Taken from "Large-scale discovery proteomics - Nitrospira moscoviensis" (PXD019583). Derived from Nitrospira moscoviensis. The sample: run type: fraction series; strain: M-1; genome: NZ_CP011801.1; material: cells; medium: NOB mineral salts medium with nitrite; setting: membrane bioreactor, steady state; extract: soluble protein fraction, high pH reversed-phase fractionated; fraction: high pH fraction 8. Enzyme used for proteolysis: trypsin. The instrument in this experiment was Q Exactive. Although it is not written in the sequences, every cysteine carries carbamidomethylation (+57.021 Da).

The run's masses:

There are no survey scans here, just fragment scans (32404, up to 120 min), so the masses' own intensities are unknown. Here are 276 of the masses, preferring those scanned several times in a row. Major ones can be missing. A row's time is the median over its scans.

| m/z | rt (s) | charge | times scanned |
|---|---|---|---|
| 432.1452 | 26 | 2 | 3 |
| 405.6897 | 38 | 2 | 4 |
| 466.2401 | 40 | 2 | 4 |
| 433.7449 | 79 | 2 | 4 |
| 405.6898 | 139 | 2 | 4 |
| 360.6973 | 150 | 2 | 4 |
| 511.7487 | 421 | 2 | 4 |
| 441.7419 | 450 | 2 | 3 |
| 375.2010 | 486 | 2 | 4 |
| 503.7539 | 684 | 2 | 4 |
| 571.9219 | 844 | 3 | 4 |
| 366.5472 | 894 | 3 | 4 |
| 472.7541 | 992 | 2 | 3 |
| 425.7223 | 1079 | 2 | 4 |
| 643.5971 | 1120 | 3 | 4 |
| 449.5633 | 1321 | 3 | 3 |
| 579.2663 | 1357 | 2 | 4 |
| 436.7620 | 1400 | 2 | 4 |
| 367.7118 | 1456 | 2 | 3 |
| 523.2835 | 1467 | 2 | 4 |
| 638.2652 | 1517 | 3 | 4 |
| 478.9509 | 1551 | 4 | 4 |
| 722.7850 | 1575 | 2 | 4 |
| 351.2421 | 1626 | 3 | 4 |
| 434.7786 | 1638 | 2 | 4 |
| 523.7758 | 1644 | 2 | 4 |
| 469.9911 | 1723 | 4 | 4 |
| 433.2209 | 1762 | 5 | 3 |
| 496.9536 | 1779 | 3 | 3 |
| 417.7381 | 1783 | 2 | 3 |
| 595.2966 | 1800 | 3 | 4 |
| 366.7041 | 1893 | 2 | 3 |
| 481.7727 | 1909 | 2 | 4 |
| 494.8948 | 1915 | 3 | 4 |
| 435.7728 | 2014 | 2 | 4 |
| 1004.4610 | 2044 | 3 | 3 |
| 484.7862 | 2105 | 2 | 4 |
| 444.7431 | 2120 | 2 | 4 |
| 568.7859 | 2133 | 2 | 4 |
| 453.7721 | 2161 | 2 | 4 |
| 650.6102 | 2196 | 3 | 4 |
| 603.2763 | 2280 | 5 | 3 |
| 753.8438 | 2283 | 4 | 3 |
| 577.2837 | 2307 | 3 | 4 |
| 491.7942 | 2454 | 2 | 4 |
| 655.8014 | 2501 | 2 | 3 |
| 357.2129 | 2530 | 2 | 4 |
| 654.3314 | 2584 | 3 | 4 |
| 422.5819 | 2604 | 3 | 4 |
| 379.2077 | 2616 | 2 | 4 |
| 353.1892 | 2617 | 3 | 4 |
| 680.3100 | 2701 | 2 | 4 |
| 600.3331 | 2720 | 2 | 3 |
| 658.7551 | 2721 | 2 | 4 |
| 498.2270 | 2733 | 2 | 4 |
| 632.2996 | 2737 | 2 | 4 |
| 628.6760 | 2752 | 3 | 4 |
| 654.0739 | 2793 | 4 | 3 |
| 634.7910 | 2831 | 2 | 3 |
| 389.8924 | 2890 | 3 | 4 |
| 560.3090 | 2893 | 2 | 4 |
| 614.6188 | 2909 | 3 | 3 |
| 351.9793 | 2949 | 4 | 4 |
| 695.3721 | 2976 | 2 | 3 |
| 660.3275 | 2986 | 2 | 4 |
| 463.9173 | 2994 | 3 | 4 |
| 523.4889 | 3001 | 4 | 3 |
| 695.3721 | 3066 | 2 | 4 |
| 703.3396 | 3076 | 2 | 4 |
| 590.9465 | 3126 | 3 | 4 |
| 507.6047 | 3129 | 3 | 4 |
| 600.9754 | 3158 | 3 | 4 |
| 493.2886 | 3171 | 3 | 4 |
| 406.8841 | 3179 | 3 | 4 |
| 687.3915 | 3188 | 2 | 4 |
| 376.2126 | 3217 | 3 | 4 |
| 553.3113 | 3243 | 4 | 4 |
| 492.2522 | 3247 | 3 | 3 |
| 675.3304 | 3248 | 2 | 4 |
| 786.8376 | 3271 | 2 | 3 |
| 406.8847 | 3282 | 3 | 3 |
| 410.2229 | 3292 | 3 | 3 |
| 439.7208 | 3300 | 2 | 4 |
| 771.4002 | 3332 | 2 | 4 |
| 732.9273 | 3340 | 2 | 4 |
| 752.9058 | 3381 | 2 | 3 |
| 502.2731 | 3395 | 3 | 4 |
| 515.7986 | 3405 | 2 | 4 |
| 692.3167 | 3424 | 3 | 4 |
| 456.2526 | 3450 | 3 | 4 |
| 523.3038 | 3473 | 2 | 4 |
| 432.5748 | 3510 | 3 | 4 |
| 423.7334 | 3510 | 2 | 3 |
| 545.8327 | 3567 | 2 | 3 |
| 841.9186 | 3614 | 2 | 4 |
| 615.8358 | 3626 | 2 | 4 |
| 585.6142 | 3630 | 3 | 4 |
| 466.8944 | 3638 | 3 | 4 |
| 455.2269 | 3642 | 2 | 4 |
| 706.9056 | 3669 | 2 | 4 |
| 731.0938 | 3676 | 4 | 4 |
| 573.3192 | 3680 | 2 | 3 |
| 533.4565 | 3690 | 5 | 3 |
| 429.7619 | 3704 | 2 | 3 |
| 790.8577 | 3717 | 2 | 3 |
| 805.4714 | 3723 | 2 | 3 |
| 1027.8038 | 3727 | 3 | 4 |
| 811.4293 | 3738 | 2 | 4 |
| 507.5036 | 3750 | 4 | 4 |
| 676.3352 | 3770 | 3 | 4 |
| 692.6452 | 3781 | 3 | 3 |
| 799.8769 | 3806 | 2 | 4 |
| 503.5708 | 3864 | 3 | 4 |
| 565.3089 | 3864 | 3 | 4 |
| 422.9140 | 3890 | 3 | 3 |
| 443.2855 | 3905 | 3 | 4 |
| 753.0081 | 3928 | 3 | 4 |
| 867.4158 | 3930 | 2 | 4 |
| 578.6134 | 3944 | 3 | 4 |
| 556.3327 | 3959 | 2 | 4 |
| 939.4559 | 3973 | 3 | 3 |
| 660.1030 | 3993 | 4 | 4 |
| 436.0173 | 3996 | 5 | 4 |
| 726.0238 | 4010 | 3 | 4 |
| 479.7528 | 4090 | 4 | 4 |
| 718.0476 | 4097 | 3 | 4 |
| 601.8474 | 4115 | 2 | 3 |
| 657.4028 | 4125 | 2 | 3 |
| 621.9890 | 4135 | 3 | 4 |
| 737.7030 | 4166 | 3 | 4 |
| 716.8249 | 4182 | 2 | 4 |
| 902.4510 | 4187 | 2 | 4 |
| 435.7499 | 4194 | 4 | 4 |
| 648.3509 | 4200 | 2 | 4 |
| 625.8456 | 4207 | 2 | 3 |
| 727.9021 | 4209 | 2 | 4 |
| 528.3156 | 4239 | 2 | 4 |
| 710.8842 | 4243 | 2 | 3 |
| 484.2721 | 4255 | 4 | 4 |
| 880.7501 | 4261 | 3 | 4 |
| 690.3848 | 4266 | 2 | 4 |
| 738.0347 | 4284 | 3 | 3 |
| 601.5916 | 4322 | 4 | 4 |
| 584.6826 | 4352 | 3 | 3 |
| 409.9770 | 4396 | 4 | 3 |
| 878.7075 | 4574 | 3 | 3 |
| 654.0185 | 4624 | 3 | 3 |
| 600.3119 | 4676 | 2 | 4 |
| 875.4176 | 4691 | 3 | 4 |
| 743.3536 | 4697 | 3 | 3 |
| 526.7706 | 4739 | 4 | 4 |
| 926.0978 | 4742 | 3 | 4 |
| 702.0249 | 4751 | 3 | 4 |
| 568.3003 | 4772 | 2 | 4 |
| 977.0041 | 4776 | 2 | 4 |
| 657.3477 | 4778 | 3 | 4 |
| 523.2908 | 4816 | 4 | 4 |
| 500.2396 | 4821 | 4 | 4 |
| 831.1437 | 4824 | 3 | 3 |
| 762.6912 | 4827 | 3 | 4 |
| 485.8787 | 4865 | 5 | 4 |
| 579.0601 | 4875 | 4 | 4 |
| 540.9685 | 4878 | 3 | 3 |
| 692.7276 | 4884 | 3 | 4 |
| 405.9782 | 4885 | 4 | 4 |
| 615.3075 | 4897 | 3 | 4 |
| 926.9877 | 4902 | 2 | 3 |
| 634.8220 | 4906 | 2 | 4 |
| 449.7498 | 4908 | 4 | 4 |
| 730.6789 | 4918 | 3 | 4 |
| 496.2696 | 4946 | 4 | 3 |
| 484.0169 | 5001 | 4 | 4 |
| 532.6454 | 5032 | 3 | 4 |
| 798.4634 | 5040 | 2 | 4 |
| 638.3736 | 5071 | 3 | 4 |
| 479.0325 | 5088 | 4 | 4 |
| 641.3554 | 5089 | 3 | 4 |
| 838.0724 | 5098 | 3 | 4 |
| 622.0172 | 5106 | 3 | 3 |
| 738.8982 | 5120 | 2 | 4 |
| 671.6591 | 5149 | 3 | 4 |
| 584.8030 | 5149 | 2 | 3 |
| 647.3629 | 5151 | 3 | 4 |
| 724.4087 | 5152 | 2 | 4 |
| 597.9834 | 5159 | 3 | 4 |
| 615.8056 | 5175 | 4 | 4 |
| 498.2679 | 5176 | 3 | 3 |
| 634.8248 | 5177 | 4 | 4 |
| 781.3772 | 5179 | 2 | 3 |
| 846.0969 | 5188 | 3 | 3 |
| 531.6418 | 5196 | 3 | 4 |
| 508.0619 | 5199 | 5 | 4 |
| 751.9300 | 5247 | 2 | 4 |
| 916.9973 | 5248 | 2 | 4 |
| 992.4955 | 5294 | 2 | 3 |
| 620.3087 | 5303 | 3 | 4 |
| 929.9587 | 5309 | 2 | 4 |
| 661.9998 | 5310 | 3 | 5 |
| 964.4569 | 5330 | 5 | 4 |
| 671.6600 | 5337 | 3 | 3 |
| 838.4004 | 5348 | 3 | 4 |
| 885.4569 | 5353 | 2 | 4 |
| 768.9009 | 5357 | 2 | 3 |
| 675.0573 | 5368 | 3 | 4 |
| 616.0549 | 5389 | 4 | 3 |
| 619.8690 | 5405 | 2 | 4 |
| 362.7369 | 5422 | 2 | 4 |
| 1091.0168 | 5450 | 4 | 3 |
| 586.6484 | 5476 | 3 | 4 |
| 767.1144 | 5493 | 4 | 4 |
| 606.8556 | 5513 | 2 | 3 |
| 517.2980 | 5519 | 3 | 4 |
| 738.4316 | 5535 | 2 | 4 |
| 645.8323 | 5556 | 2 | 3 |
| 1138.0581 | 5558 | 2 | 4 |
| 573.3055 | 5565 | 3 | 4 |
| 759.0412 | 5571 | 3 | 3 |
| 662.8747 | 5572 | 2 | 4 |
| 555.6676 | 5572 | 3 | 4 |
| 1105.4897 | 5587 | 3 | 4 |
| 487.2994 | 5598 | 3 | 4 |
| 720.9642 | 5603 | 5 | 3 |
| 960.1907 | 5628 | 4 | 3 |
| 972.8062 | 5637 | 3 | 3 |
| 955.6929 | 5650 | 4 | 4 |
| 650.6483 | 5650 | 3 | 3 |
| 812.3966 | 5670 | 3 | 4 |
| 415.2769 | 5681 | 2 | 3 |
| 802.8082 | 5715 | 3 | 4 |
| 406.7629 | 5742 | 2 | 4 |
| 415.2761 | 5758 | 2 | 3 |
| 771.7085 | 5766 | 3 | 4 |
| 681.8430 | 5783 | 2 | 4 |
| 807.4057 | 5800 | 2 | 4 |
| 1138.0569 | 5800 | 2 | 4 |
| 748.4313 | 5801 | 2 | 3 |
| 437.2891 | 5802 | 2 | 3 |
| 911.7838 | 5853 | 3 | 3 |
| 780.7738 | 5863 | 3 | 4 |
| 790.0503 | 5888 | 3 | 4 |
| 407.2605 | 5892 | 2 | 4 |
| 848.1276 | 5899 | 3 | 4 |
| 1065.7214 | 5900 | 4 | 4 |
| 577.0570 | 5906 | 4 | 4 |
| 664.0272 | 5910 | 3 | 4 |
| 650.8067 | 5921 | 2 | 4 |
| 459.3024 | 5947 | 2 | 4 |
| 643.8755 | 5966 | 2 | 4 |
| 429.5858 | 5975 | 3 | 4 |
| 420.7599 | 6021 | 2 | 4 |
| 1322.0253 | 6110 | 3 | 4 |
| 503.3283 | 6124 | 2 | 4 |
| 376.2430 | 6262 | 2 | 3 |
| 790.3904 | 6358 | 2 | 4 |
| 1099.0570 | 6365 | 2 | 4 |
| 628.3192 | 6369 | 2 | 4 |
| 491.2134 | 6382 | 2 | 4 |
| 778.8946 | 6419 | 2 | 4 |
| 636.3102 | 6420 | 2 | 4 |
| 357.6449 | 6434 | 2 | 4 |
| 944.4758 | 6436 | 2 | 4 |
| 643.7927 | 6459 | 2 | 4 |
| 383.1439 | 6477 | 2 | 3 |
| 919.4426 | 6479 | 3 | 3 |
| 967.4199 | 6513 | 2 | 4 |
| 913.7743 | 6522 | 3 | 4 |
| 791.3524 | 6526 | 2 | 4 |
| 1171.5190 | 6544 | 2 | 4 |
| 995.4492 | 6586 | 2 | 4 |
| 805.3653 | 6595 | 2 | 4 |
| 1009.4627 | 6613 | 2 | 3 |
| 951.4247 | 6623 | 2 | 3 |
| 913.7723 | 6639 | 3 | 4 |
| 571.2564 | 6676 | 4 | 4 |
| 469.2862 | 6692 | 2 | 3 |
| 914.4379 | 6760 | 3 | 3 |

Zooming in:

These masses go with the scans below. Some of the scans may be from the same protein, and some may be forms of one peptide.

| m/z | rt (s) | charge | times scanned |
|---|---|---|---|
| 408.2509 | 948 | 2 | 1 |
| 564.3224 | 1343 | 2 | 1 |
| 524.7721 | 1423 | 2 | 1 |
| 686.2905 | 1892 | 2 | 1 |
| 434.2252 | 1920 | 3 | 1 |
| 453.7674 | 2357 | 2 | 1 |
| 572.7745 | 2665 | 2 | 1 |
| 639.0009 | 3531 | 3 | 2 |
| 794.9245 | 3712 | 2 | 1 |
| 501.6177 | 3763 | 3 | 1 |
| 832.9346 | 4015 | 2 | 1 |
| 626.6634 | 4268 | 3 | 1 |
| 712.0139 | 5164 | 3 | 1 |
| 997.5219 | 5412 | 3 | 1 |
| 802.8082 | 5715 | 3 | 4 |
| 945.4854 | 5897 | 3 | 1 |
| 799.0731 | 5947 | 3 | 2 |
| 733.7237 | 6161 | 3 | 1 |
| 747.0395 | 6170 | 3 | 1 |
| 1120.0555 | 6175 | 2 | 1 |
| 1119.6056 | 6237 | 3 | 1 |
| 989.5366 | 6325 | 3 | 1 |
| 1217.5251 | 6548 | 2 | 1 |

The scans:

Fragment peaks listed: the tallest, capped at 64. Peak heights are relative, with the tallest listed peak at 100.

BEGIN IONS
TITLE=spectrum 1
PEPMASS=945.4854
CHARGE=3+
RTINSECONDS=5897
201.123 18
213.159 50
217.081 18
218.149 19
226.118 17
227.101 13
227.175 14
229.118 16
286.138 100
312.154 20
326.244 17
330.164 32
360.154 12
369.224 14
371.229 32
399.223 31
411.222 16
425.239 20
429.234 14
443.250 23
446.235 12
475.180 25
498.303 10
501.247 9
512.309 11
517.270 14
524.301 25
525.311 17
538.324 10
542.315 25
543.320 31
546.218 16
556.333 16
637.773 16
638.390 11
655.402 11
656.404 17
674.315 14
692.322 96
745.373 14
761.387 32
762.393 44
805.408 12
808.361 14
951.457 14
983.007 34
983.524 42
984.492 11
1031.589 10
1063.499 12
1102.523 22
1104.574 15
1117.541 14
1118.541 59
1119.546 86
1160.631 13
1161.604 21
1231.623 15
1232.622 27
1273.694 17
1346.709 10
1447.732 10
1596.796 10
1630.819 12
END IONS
Labelled peaks: y2-NH3 at 201.123; y2 at 218.149; b3 at 286.138; int(PFD) at 360.154; a4 at 371.229; b4 at 399.223; int(PFDD) at 475.180; b5 at 512.309; int(PFDDA) at 546.218; y6-H2O at 674.315; y6 at 692.322; y7 at 805.408; y17^2 at 983.007; y9 at 1063.499; y20^2 at 1104.574
Suggested sequence: AVDLIN(deam)AGDPDRPPLIIEEIPFDDAK
How sure: 0.20
Competing matches: AVDLINAGDPDRPPLIIEEIPFDDAK via the M+1 peak (0.15)
Source protein: DNA polymerase III subunit alpha (dnaE, A0A0K2GC83), if the peptide is right

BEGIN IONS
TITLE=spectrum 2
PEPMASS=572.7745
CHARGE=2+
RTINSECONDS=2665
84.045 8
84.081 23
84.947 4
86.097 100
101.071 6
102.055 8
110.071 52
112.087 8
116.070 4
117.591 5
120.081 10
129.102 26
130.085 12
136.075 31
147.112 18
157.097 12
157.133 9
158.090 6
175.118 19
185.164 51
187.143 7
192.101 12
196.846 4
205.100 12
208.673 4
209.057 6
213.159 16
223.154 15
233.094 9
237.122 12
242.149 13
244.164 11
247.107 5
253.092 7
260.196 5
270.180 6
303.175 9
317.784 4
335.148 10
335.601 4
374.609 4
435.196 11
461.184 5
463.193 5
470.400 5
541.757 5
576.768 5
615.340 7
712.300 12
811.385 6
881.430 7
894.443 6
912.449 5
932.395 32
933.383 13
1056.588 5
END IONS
Labelled peaks: imm(E-H2O) at 84.045; imm(L/I) at 86.097; imm(E) at 102.055; imm(R-NH3) at 112.087; imm(F) at 120.081; int(VG-CO) at 129.102; imm(Y) at 136.075; int(VG) at 157.097; y1-NH3 at 158.090; y1 at 175.118; a2 at 185.164; b2 at 213.159; b3 at 270.180; y2 at 335.148; y5 at 712.300; y7 at 932.395
Suggested sequence: IVGYFTECR
How sure: 0.99
Source protein: DNA polymerase III subunit alpha (dnaE, A0A0K2GC83)

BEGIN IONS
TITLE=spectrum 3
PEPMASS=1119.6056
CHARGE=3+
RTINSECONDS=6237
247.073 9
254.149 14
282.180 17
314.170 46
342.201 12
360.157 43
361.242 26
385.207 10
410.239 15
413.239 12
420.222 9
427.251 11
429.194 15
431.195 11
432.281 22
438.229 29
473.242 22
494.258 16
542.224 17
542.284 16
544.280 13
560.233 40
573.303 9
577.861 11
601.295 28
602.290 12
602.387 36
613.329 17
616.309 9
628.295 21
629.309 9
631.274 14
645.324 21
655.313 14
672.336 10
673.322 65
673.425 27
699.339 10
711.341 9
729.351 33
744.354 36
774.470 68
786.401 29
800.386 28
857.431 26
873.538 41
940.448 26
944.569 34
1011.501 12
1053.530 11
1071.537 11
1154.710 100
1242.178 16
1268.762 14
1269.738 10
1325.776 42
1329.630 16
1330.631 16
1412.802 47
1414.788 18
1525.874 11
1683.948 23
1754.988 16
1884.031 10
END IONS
Labelled peaks: int(MD) at 247.073; int(GPV) at 254.149; int(PLA) at 282.180; b3 at 314.170; int(DLI) at 342.201; int(IMD) at 360.157; y3 at 361.242; int(IAP(ox)S) at 385.207; int(DLIA) at 413.239; y4 at 432.281; int(IMDL) at 473.242; b5-H2O at 542.224; b5 at 560.233; y12^2 at 577.861; y6 at 602.387; int(PVYQAG) at 616.309; a6 at 645.324; b6-H2O at 655.313; b6 at 673.322; y7 at 673.425; y8 at 774.470; b7 at 786.401; b8 at 857.431; y9 at 873.538; y10 at 944.569; y12 at 1154.710; y13 at 1268.762; y14 at 1325.776; y15 at 1412.802; y16 at 1525.874; y18 at 1683.948; y19 at 1754.988
Suggested sequence: AEIMDLIAP(ox)SGPVYQAGTLSGNPLAVTAGLATLK via the M+1 peak
How sure: 0.45
Competing matches: AEIMDLIAPSGP(ox)VYQAGTLSGNPLAVTAGLATLK via the M+1 peak (0.45)
Source protein: Glutamate-1-semialdehyde 2,1-aminomutase (hemL, A0A0K2GJ57)

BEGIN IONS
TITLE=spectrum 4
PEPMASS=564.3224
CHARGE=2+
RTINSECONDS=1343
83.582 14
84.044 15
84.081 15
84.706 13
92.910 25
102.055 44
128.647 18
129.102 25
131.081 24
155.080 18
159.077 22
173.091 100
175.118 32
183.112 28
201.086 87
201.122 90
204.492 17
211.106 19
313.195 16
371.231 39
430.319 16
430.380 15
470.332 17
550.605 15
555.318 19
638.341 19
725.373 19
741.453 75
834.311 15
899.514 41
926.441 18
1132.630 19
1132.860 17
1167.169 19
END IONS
Labelled peaks: imm(K-NH3) at 84.081; y1 at 175.118; a2 at 201.122; b2-H2O at 211.106; b7^2 at 371.231; precursor-H2O^2 at 555.318; b7 at 741.453; y8 at 899.514
Suggested sequence: DLLTGLKPDR
How sure: 0.75
Source protein: DNA polymerase III subunit alpha (dnaE, A0A0K2GC83), if the peptide is right

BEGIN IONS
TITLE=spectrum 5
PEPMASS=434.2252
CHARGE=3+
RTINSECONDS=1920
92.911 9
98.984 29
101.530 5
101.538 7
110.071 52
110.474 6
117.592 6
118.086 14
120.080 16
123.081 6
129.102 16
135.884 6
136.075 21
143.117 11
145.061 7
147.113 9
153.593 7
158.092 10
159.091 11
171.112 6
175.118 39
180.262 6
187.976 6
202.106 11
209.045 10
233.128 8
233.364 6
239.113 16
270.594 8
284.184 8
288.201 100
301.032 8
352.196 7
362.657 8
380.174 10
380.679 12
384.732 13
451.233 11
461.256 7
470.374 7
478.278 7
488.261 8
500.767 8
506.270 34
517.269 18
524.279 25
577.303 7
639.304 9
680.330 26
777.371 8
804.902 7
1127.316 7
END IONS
Labelled peaks: imm(H) at 110.071; imm(Y) at 136.075; y1-NH3 at 158.092; y1 at 175.118; b2 at 239.113; y2 at 288.201; b3 at 352.196; y6-NH3^2 at 380.679; b5-H2O at 506.270; y4 at 517.269; b5 at 524.279; y5 at 680.330
Suggested sequence: HTLTAPYNDIR
How sure: 0.99
Source protein: Glutamate-1-semialdehyde 2,1-aminomutase (hemL, A0A0K2GJ57)

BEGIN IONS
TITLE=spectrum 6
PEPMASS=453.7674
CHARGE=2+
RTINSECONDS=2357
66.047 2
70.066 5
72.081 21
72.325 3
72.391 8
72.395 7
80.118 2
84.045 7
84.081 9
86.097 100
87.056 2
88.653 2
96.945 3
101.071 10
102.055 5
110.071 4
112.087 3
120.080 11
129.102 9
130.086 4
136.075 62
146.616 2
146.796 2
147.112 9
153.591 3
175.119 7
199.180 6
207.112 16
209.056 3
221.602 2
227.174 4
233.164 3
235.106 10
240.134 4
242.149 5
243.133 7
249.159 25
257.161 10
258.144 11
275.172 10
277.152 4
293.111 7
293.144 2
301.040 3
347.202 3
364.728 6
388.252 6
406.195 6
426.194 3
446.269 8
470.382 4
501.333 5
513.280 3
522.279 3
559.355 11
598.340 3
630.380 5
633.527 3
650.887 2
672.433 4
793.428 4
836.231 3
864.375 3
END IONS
Labelled peaks: imm(E-H2O) at 84.045; imm(K-NH3) at 84.081; imm(L/I) at 86.097; imm(Q) at 101.071; imm(E) at 102.055; y1-H2O at 129.102; y1-NH3 at 130.086; imm(Y) at 136.075; y1 at 147.112; int(LI-CO) at 199.180; int(LI) at 227.174; int(IQ) at 242.149; int(EL) at 243.133; a2 at 249.159; y2-H2O at 257.161; y2-NH3 at 258.144; y2 at 275.172; b2 at 277.152; int(YE) at 293.111; y3 at 388.252; b3 at 406.195; y4 at 501.333; y5 at 630.380; y6 at 793.428
Suggested sequence: LYELIQK
How sure: 0.99
Source protein: DNA polymerase III subunit alpha (dnaE, A0A0K2GC83)

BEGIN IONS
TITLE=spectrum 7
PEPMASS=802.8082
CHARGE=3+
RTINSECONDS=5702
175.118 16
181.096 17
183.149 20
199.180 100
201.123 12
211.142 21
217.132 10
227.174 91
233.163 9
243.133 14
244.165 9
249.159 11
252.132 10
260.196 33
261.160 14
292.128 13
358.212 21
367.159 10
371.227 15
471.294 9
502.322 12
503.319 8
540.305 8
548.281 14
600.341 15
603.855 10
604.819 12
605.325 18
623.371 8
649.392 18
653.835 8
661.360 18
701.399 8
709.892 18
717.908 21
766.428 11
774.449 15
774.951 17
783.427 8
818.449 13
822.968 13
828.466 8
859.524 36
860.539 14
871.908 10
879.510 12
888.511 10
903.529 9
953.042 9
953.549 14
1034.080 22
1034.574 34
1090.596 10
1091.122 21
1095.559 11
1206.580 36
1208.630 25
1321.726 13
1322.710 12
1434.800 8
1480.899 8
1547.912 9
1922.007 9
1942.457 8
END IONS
Labelled peaks: int(PI-CO) at 183.149; a2 at 199.180; int(PI) at 211.142; b2 at 227.174; int(IF-CO) at 233.163; int(EL) at 243.133; y2 at 260.196; int(IF) at 261.160; int(PIF) at 358.212; y3-H2O at 371.227; int(LPIF) at 471.294; y4 at 502.322; b4 at 503.319; b10^2 at 603.855; int(PIAVEL) at 623.371; y5 at 649.392; b12^2 at 717.908; b13^2 at 774.449; b13^2+i at 774.951; b14^2 at 822.968; y7 at 859.524; b15^2 at 879.510; b16^2 at 953.042; b16^2+i at 953.549; y17^2 at 1034.080; y17^2+i at 1034.574; b12 at 1434.800; b13 at 1547.912
Suggested sequence: ILIYEHRPIAVELPIFIELK
How sure: 0.99
Source protein: Elongation factor P (efp, A0A0K2GC09)

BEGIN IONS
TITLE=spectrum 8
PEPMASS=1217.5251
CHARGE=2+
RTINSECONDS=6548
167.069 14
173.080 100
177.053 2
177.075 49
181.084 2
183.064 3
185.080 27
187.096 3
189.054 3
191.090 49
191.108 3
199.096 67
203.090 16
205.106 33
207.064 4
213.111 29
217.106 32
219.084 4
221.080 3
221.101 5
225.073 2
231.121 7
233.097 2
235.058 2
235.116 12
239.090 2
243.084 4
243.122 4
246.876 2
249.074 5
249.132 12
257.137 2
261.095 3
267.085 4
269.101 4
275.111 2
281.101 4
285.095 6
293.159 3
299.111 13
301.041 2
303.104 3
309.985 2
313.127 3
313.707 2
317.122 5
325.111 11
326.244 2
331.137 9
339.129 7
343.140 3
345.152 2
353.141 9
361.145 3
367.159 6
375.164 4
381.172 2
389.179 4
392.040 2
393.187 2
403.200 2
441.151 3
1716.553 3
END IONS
Labelled peaks: no assignments
Suggested sequence: unassigned

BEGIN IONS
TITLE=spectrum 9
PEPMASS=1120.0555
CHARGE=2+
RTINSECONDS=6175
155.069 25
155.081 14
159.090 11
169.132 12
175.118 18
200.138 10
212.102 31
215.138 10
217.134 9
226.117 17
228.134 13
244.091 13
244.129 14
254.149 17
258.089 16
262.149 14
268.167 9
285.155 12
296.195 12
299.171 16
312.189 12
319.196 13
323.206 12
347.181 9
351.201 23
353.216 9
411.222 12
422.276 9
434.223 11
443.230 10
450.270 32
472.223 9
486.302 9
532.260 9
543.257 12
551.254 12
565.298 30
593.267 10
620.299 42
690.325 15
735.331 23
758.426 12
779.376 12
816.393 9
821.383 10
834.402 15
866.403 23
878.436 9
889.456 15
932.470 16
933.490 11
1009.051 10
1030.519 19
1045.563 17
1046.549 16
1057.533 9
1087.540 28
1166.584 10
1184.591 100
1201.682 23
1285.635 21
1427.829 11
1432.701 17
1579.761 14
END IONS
Labelled peaks: imm(W) at 159.090; y2-H2O at 200.138; b3-H2O at 226.117; b3 at 244.129; int(GPV) at 254.149; int(PVV) at 296.195; y3 at 319.196; int(PGPV) at 351.201; int(GPVV) at 353.216; int(PVVD) at 411.222; y4 at 434.223; int(PGPVV) at 450.270; int(PGPVVD) at 565.298; y5 at 620.299; y6 at 735.331; y7-H2O at 816.393; y7 at 834.402; y9 at 1030.519; y10 at 1087.540; y11-H2O at 1166.584; y11 at 1184.591; y12 at 1285.635; y13 at 1432.701; y14 at 1579.761
Suggested sequence: VGSMLTAFFTPGPVVDWDTAK
How sure: 0.99
Source protein: Glutamate-1-semialdehyde 2,1-aminomutase (hemL, A0A0K2GJ57)

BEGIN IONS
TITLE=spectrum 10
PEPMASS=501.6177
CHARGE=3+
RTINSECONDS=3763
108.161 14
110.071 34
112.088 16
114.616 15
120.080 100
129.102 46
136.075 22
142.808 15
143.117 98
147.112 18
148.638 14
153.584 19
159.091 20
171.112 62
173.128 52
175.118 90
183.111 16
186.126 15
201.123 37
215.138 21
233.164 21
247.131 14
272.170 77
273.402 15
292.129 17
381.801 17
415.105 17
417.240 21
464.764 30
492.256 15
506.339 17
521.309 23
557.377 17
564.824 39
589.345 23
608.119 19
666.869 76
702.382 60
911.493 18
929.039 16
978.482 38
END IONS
Labelled peaks: imm(R-NH3) at 112.088; imm(F) at 120.080; a2 at 143.117; b2 at 171.112; int(SL-CO) at 173.128; y1 at 175.118; int(SL-H2O) at 183.111; int(SL) at 201.123; int(GFS) at 292.129; y8^2 at 464.764; y9^2 at 521.309; y10^2 at 564.824; y12^2 at 666.869; y13^2 at 702.382; y8-NH3 at 911.493
Suggested sequence: VAGFSLGQADILRR
How sure: 0.99
Source protein: DNA polymerase III subunit alpha (dnaE, A0A0K2GC83)

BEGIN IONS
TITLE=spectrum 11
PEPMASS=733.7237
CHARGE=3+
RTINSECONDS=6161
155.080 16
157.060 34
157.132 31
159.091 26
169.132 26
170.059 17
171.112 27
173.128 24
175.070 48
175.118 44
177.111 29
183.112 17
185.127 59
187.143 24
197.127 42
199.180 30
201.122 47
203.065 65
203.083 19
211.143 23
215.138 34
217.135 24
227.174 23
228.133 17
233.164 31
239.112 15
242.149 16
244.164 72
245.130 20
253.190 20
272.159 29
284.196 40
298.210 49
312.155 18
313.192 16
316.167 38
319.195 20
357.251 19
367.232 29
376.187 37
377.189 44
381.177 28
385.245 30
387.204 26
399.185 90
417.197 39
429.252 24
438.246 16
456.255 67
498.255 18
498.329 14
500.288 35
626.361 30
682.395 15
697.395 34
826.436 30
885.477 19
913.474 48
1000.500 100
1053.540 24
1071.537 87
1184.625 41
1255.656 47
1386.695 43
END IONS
Labelled peaks: int(AL-CO) at 157.132; int(VA) at 171.112; a2 at 175.070; int(AL) at 185.127; int(LT-CO) at 187.143; int(LT-H2O) at 197.127; int(LI-CO) at 199.180; y2-NH3 at 201.122; b2 at 203.065; int(MA) at 203.083; int(LT) at 215.138; int(IM-CO) at 217.135; int(LI) at 227.174; int(HT) at 239.112; int(AGL) at 242.149; int(IM) at 245.130; int(TVA) at 272.159; int(VAL) at 284.196; int(ALI) at 298.210; int(IMA) at 316.167; y3 at 319.195; int(LTVA) at 385.245; int(MALA) at 387.204; b4-H2O at 399.185; b4 at 417.197; int(ALIM) at 429.252; y4-H2O at 438.246; y4 at 456.255; b5-H2O at 498.255; y6 at 626.361; y7 at 697.395; y8 at 826.436; y9 at 913.474; y10 at 1000.500; y11 at 1071.537; y12 at 1184.625; y13 at 1255.656; y14 at 1386.695
Suggested sequence: SDLTVALIMALASSEAGLHTAK
How sure: 0.99
Source protein: Formimidoyltransferase-cyclodeaminase (NITMOv2_4516, A0A0K2GIX2)

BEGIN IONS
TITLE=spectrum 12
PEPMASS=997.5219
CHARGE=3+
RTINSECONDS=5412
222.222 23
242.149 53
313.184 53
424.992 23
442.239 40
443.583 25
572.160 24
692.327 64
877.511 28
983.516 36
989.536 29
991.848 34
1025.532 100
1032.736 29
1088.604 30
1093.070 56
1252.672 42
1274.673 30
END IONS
Labelled peaks: b4 at 442.239; y6 at 692.327; b10 at 1025.532; b20^2 at 1093.070; y23^2 at 1274.673
Suggested sequence: RAVDLINAGDPDRPPLIIEEIPFDDAK via the M+1 peak
How sure: 0.60
Source protein: DNA polymerase III subunit alpha (dnaE, A0A0K2GC83), if the peptide is right

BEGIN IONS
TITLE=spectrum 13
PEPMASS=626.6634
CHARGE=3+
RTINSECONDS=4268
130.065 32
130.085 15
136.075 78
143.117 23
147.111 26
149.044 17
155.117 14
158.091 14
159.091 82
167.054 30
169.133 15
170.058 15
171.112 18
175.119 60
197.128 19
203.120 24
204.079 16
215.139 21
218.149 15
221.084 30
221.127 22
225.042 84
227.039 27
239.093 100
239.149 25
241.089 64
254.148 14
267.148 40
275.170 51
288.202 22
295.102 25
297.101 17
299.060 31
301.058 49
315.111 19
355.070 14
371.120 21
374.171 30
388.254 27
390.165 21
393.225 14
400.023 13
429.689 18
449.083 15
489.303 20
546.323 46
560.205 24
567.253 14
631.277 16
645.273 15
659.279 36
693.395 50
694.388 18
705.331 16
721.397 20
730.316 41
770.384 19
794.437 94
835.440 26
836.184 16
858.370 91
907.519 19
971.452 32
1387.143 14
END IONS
Labelled peaks: y1-NH3 at 130.085; imm(Y) at 136.075; y1 at 147.111; y2 at 218.149; y3 at 275.170; y4 at 388.254; b8^2 at 429.689; y5 at 489.303; y6 at 546.323; b5 at 560.205; a6 at 631.277; b6 at 659.279; y7 at 693.395; b7 at 730.316; y8 at 794.437; b8 at 858.370; y9 at 907.519; b9 at 971.452
Suggested sequence: YGSDHVAQIITFGTLGAK
How sure: 0.99
Source protein: DNA polymerase III subunit alpha (dnaE, A0A0K2GC83)

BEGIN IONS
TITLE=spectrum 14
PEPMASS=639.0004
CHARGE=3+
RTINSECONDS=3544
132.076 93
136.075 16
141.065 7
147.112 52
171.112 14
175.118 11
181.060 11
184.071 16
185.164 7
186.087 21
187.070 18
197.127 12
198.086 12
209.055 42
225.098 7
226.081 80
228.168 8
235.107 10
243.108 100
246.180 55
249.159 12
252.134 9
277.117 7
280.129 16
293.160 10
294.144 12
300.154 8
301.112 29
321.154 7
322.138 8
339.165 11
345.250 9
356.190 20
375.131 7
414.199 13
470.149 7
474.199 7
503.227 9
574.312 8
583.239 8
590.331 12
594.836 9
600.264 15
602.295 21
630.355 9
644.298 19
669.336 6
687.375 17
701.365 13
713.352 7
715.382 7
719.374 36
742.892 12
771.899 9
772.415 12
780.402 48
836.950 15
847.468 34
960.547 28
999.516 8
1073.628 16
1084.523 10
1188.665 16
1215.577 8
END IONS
Labelled peaks: y1 at 147.112; int(LG) at 171.112; int(NA) at 186.087; int(GE) at 187.070; b2-H2O at 225.098; b2-NH3 at 226.081; y2-H2O at 228.168; b2 at 243.108; y2 at 246.180; int(LGE) at 300.154; int(GEN) at 301.112; b3-NH3 at 339.165; y3 at 345.250; b3 at 356.190; int(ENM) at 375.131; int(LGEN) at 414.199; int(ENMV) at 474.199; int(KENM) at 503.227; y5 at 590.331; y10^2 at 594.836; y11^2 at 630.355; y12^2 at 687.375; y6-H2O at 701.365; y6 at 719.374; y13-H2O^2 at 742.892; y14-NH3^2 at 771.899; y14^2 at 780.402; y15^2 at 836.950; y7 at 847.468; y8 at 960.547; y9 at 1073.628; y10 at 1188.665
Suggested sequence: NQLGENADLLKENMVVK
How sure: 0.99
Source protein: Elongation factor P (efp, A0A0K2GC09)

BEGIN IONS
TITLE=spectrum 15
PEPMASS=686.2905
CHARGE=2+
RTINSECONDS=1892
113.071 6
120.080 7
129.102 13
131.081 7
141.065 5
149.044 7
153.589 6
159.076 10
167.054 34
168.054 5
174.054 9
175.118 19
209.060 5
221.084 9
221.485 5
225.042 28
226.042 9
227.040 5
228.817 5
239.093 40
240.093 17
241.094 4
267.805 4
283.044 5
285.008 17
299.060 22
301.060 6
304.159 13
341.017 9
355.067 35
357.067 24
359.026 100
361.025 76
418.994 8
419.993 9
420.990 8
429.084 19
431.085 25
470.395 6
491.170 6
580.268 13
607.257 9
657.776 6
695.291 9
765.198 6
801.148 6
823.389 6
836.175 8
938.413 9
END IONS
Labelled peaks: no assignments
Suggested sequence: no confident match

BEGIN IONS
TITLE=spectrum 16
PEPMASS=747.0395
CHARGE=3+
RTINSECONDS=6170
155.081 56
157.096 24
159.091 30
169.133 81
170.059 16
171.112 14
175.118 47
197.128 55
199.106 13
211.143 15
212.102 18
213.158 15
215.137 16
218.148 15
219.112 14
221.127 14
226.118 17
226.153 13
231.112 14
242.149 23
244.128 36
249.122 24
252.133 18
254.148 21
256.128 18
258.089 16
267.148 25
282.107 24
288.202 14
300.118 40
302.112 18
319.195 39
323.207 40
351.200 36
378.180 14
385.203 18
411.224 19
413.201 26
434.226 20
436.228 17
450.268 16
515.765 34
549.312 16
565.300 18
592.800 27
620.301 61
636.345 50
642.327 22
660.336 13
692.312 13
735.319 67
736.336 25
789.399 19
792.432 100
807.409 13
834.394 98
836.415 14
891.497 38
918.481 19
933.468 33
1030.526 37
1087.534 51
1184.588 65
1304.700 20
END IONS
Same neutral mass as scan 9, in a different charge state and at about the same time. Recurring here: that scan's y3, y4, y5, y6, y7, y9, y10 and y11.
Labelled peaks: b2 at 157.096; imm(W) at 159.091; y2 at 218.148; b3-H2O at 226.118; b3 at 244.128; int(PGP) at 252.133; int(GPV) at 254.148; int(TPG) at 256.128; y3 at 319.195; int(PGPV) at 351.200; int(PVVD) at 411.224; y4 at 434.226; int(PGPVV) at 450.268; y9^2 at 515.765; y11^2 at 592.800; y5 at 620.301; b7-H2O at 642.327; b7 at 660.336; y6 at 735.319; b8-H2O at 789.399; b8 at 807.409; y7 at 834.394; y8 at 933.468; y9 at 1030.526; y10 at 1087.534; y11 at 1184.588
Suggested sequence: VGSMLTAFFTPGPVVDWDTAK
How sure: 0.99
Source protein: Glutamate-1-semialdehyde 2,1-aminomutase (hemL, A0A0K2GJ57)

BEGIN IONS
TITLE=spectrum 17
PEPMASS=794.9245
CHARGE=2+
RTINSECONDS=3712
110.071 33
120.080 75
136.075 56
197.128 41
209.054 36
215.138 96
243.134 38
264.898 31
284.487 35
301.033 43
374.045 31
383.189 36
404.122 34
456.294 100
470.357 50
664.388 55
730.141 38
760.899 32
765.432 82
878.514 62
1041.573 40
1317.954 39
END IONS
Labelled peaks: imm(H) at 110.071; imm(F) at 120.080; imm(Y) at 136.075; a2 at 215.138; b2 at 243.134; b4-H2O at 383.189; y4 at 456.294; y6 at 664.388; y7 at 765.432; y8 at 878.514; y9 at 1041.573
Suggested sequence: ELTGFYITAHPLAR
How sure: 0.90
Source protein: DNA polymerase III subunit alpha (dnaE, A0A0K2GC83)

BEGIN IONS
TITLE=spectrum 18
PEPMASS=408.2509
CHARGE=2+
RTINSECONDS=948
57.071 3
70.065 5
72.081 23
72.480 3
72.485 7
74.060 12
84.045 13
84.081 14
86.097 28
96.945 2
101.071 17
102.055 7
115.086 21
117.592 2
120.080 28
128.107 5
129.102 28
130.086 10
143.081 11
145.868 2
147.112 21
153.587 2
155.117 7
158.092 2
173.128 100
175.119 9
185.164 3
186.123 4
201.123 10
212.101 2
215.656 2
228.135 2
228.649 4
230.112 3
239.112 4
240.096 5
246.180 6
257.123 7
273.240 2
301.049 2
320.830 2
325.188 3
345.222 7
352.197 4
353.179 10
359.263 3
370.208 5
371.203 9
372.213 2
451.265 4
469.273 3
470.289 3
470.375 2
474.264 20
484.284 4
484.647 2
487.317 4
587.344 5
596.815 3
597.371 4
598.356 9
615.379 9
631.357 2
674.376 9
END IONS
Labelled peaks: imm(V) at 72.081; a1 at 74.060; imm(Q-NH3) at 84.045; imm(K-NH3) at 84.081; imm(L/I) at 86.097; imm(Q) at 101.071; y1-H2O at 129.102; y1-NH3 at 130.086; y1 at 147.112; a2 at 173.128; b2 at 201.123; int(VQ) at 228.135; y2 at 246.180; int(QQ) at 257.123; y3 at 359.263; int(QQL) at 370.208; int(VQQL) at 469.273; y4-NH3 at 470.289; y4 at 487.317; y5-NH3 at 598.356; y5 at 615.379
Suggested sequence: TVQQLVK
How sure: 0.99
Source protein: Glutamate-1-semialdehyde 2,1-aminomutase (hemL, A0A0K2GJ57)

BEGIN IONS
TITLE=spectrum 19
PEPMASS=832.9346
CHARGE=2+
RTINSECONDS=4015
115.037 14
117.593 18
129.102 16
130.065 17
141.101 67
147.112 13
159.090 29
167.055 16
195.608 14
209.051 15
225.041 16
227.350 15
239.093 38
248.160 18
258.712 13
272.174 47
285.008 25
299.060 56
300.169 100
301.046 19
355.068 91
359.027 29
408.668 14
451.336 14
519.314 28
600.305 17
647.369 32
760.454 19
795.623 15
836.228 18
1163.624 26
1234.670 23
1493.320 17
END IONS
Labelled peaks: y1-H2O at 129.102; y1 at 147.112; imm(W) at 159.090; y2 at 248.160; a2 at 272.174; b2 at 300.169; y5 at 519.314; y7 at 647.369; y8 at 760.454; y13 at 1163.624; y14 at 1234.670
Suggested sequence: LWMASGTGTLGATGITK
How sure: 0.99
Source protein: Nucleotidyltransferase (NITMOv2_3042, A0A0K2GFS5)

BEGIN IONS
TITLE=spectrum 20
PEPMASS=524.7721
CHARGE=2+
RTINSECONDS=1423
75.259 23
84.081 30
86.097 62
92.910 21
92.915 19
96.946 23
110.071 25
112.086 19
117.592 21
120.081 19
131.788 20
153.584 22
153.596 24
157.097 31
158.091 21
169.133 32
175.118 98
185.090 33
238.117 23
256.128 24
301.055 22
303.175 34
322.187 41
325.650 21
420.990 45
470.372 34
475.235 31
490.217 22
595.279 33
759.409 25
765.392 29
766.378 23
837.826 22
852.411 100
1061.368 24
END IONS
Labelled peaks: imm(R-NH3) at 112.086; y1-NH3 at 158.091; a2 at 169.133; y1 at 175.118; int(PSA-H2O) at 238.117; int(PSA) at 256.128; y2 at 303.175; y8^2 at 475.235; y4 at 595.279; y6 at 765.392; y7 at 852.411
Suggested sequence: VPSAVYEQR
How sure: 0.99
Source protein: DNA polymerase III subunit alpha (dnaE, A0A0K2GC83)

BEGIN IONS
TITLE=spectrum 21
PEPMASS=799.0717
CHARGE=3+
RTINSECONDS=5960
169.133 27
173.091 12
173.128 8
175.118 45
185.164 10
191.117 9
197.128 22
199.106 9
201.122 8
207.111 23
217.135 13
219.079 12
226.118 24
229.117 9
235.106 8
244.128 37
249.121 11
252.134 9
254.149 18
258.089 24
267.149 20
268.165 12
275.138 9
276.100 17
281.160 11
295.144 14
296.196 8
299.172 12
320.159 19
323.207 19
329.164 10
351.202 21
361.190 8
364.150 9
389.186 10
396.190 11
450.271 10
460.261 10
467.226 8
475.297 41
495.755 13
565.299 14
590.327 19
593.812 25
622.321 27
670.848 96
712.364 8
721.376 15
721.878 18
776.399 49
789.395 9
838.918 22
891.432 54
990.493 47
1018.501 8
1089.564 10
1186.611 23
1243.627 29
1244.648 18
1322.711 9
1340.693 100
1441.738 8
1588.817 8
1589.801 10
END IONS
Relative to scan 16, this peptide measures about 156.10 Da heavier. Recurring here: scan 16's b3. Shifted by that mass: that scan's y3 to 475.297 (y4 here), y4 to 590.327 (y5 here), y5 to 776.399 (y6 here), y6 to 891.432 (y7 here), y7 to 990.493 (y8 here).
Labelled peaks: int(PV-CO) at 169.133; int(TA) at 173.091; y1 at 175.118; int(PV) at 197.128; int(TP) at 199.106; int(SM) at 219.079; b3-H2O at 226.118; b3 at 244.128; int(FT) at 249.121; int(PGP) at 252.134; int(GPV) at 254.149; int(GSM-H2O) at 258.089; int(FF-CO) at 267.149; int(GSM) at 276.100; int(FF) at 295.144; int(PVV) at 296.196; int(TAF) at 320.159; int(PGPV) at 351.202; int(GSML) at 389.186; int(FFT) at 396.190; int(PGPVV) at 450.271; int(TAFF) at 467.226; y4 at 475.297; y8^2 at 495.755; int(PGPVVD) at 565.299; y5 at 590.327; y10^2 at 593.812; y11^2 at 622.321; y12^2 at 670.848; y13-H2O^2 at 712.364; y13^2 at 721.376; y13^2+i at 721.878; y6 at 776.399; b8-H2O at 789.395; y7 at 891.432; y8 at 990.493; y9 at 1089.564; y10 at 1186.611; y11 at 1243.627; y12 at 1340.693; y13 at 1441.738; y14 at 1588.817
Suggested sequence: VGSMLTAFFTPGPVVDWDTAKR
How sure: 0.99
Source protein: Glutamate-1-semialdehyde 2,1-aminomutase (hemL, A0A0K2GJ57)

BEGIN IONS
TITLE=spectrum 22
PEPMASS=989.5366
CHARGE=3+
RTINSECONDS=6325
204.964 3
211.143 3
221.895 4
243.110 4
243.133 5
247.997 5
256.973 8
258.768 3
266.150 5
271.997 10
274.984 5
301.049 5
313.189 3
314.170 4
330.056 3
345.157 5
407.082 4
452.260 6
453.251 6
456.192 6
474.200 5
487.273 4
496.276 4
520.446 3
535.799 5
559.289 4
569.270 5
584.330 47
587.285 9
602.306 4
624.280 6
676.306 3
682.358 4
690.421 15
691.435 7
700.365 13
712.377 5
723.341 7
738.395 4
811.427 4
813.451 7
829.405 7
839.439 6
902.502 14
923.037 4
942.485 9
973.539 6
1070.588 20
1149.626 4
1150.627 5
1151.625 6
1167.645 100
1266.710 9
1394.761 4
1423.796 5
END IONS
Labelled peaks: int(PI) at 211.143; int(AGN) at 243.110; b2 at 243.133; int(PPA) at 266.150; b3 at 314.170; int(LAC) at 345.157; b4-H2O at 456.192; b4 at 474.200; y9^2 at 487.273; y10^2 at 535.799; a5 at 559.289; b5-H2O at 569.270; y11^2 at 584.330; b5 at 587.285; b6-H2O at 682.358; y6 at 690.421; b6 at 700.365; b7 at 813.451; y8 at 902.502; b8 at 942.485; y9 at 973.539; y10 at 1070.588; y11-H2O at 1149.626; y11-NH3 at 1150.627; y11-NH3+i at 1151.625; y11 at 1167.645; y12 at 1266.710
Suggested sequence: ELACIILEPIAGNM(ox)GVVPPAPDFLAALR via the M+3 peak
How sure: 0.85
Source protein: Glutamate-1-semialdehyde 2,1-aminomutase (hemL, A0A0K2GJ57)

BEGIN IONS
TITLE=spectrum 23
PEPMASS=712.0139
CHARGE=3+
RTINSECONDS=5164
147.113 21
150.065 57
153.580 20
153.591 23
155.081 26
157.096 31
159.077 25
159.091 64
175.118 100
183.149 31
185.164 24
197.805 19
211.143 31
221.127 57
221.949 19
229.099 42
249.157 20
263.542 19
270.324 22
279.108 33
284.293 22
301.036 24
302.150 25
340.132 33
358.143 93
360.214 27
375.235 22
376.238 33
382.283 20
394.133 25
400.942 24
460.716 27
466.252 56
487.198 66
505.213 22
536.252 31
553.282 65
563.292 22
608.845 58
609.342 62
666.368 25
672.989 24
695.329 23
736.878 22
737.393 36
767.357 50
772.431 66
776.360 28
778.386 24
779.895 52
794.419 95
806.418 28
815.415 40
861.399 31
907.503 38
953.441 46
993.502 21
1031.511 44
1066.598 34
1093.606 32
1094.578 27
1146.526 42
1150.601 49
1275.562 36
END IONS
Labelled peaks: no assignments
Suggested sequence: not identified

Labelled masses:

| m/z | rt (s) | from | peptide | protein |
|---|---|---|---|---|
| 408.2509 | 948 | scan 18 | TVQQLVK | hemL |
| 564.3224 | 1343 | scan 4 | DLLTGLKPDR (uncertain) | dnaE, if the peptide is right |
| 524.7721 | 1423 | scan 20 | VPSAVYEQR | dnaE |
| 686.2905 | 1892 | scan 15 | unlabelled | - |
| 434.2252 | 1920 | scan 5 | HTLTAPYNDIR | hemL |
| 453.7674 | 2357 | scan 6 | LYELIQK | dnaE |
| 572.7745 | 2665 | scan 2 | IVGYFTECR | dnaE |
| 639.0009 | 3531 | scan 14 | NQLGENADLLKENMVVK | efp |
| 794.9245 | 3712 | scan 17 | ELTGFYITAHPLAR | dnaE |
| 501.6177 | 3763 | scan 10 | VAGFSLGQADILRR | dnaE |
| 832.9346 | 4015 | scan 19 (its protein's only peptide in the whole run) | LWMASGTGTLGATGITK | Nucleotidyltransferase (A0A0K2GFS5) (rests on one peptide) |
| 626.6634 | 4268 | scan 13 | YGSDHVAQIITFGTLGAK | dnaE |
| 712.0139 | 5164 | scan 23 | unlabelled | - |
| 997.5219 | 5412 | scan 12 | RAVDLINAGDPDRPPLIIEEIPFDDAK via the M+1 peak (uncertain) | dnaE, if the peptide is right |
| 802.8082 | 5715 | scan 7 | ILIYEHRPIAVELPIFIELK | efp |
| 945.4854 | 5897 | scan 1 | AVDLIN(deam)AGDPDRPPLIIEEIPFDDAK (only a guess) | dnaE, if the peptide is right |
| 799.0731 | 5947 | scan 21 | VGSMLTAFFTPGPVVDWDTAKR | hemL |
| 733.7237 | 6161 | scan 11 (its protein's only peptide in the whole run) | SDLTVALIMALASSEAGLHTAK | Formimidoyltransferase-cyclodeaminase (A0A0K2GIX2) (rests on one peptide) |
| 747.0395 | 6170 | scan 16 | VGSMLTAFFTPGPVVDWDTAK | hemL |
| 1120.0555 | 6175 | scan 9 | VGSMLTAFFTPGPVVDWDTAK | hemL |
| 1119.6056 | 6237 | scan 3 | AEIMDLIAP(ox)SGPVYQAGTLSGNPLAVTAGLATLK via the M+1 peak (site uncertain) | hemL |
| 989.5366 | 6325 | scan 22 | ELACIILEPIAGNM(ox)GVVPPAPDFLAALR via the M+3 peak | hemL |
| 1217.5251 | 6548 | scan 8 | unlabelled | - |

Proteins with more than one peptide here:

- Scans 2, 6, 10, 13, 17 and 20: 6 peptides of DNA polymerase III subunit alpha (dnaE, A0A0K2GC83). These scans cover residues 320-328, 426-443, 691-704, 738-744, 791-799 and 952-965 of its 1153 residues. Scans 1, 4 and 12 may belong here too.
- Scans 3, 5, 9, 16, 18, 21 and 22: 6 peptides of Glutamate-1-semialdehyde 2,1-aminomutase (hemL, A0A0K2GJ57). These scans cover residues 177-194, 199-226, 282-315 and 353-374 of its 427 residues.
- Scans 7 and 14: 2 peptides of Elongation factor P (efp, A0A0K2GC09). These scans cover residues 96-132 of its 186 residues.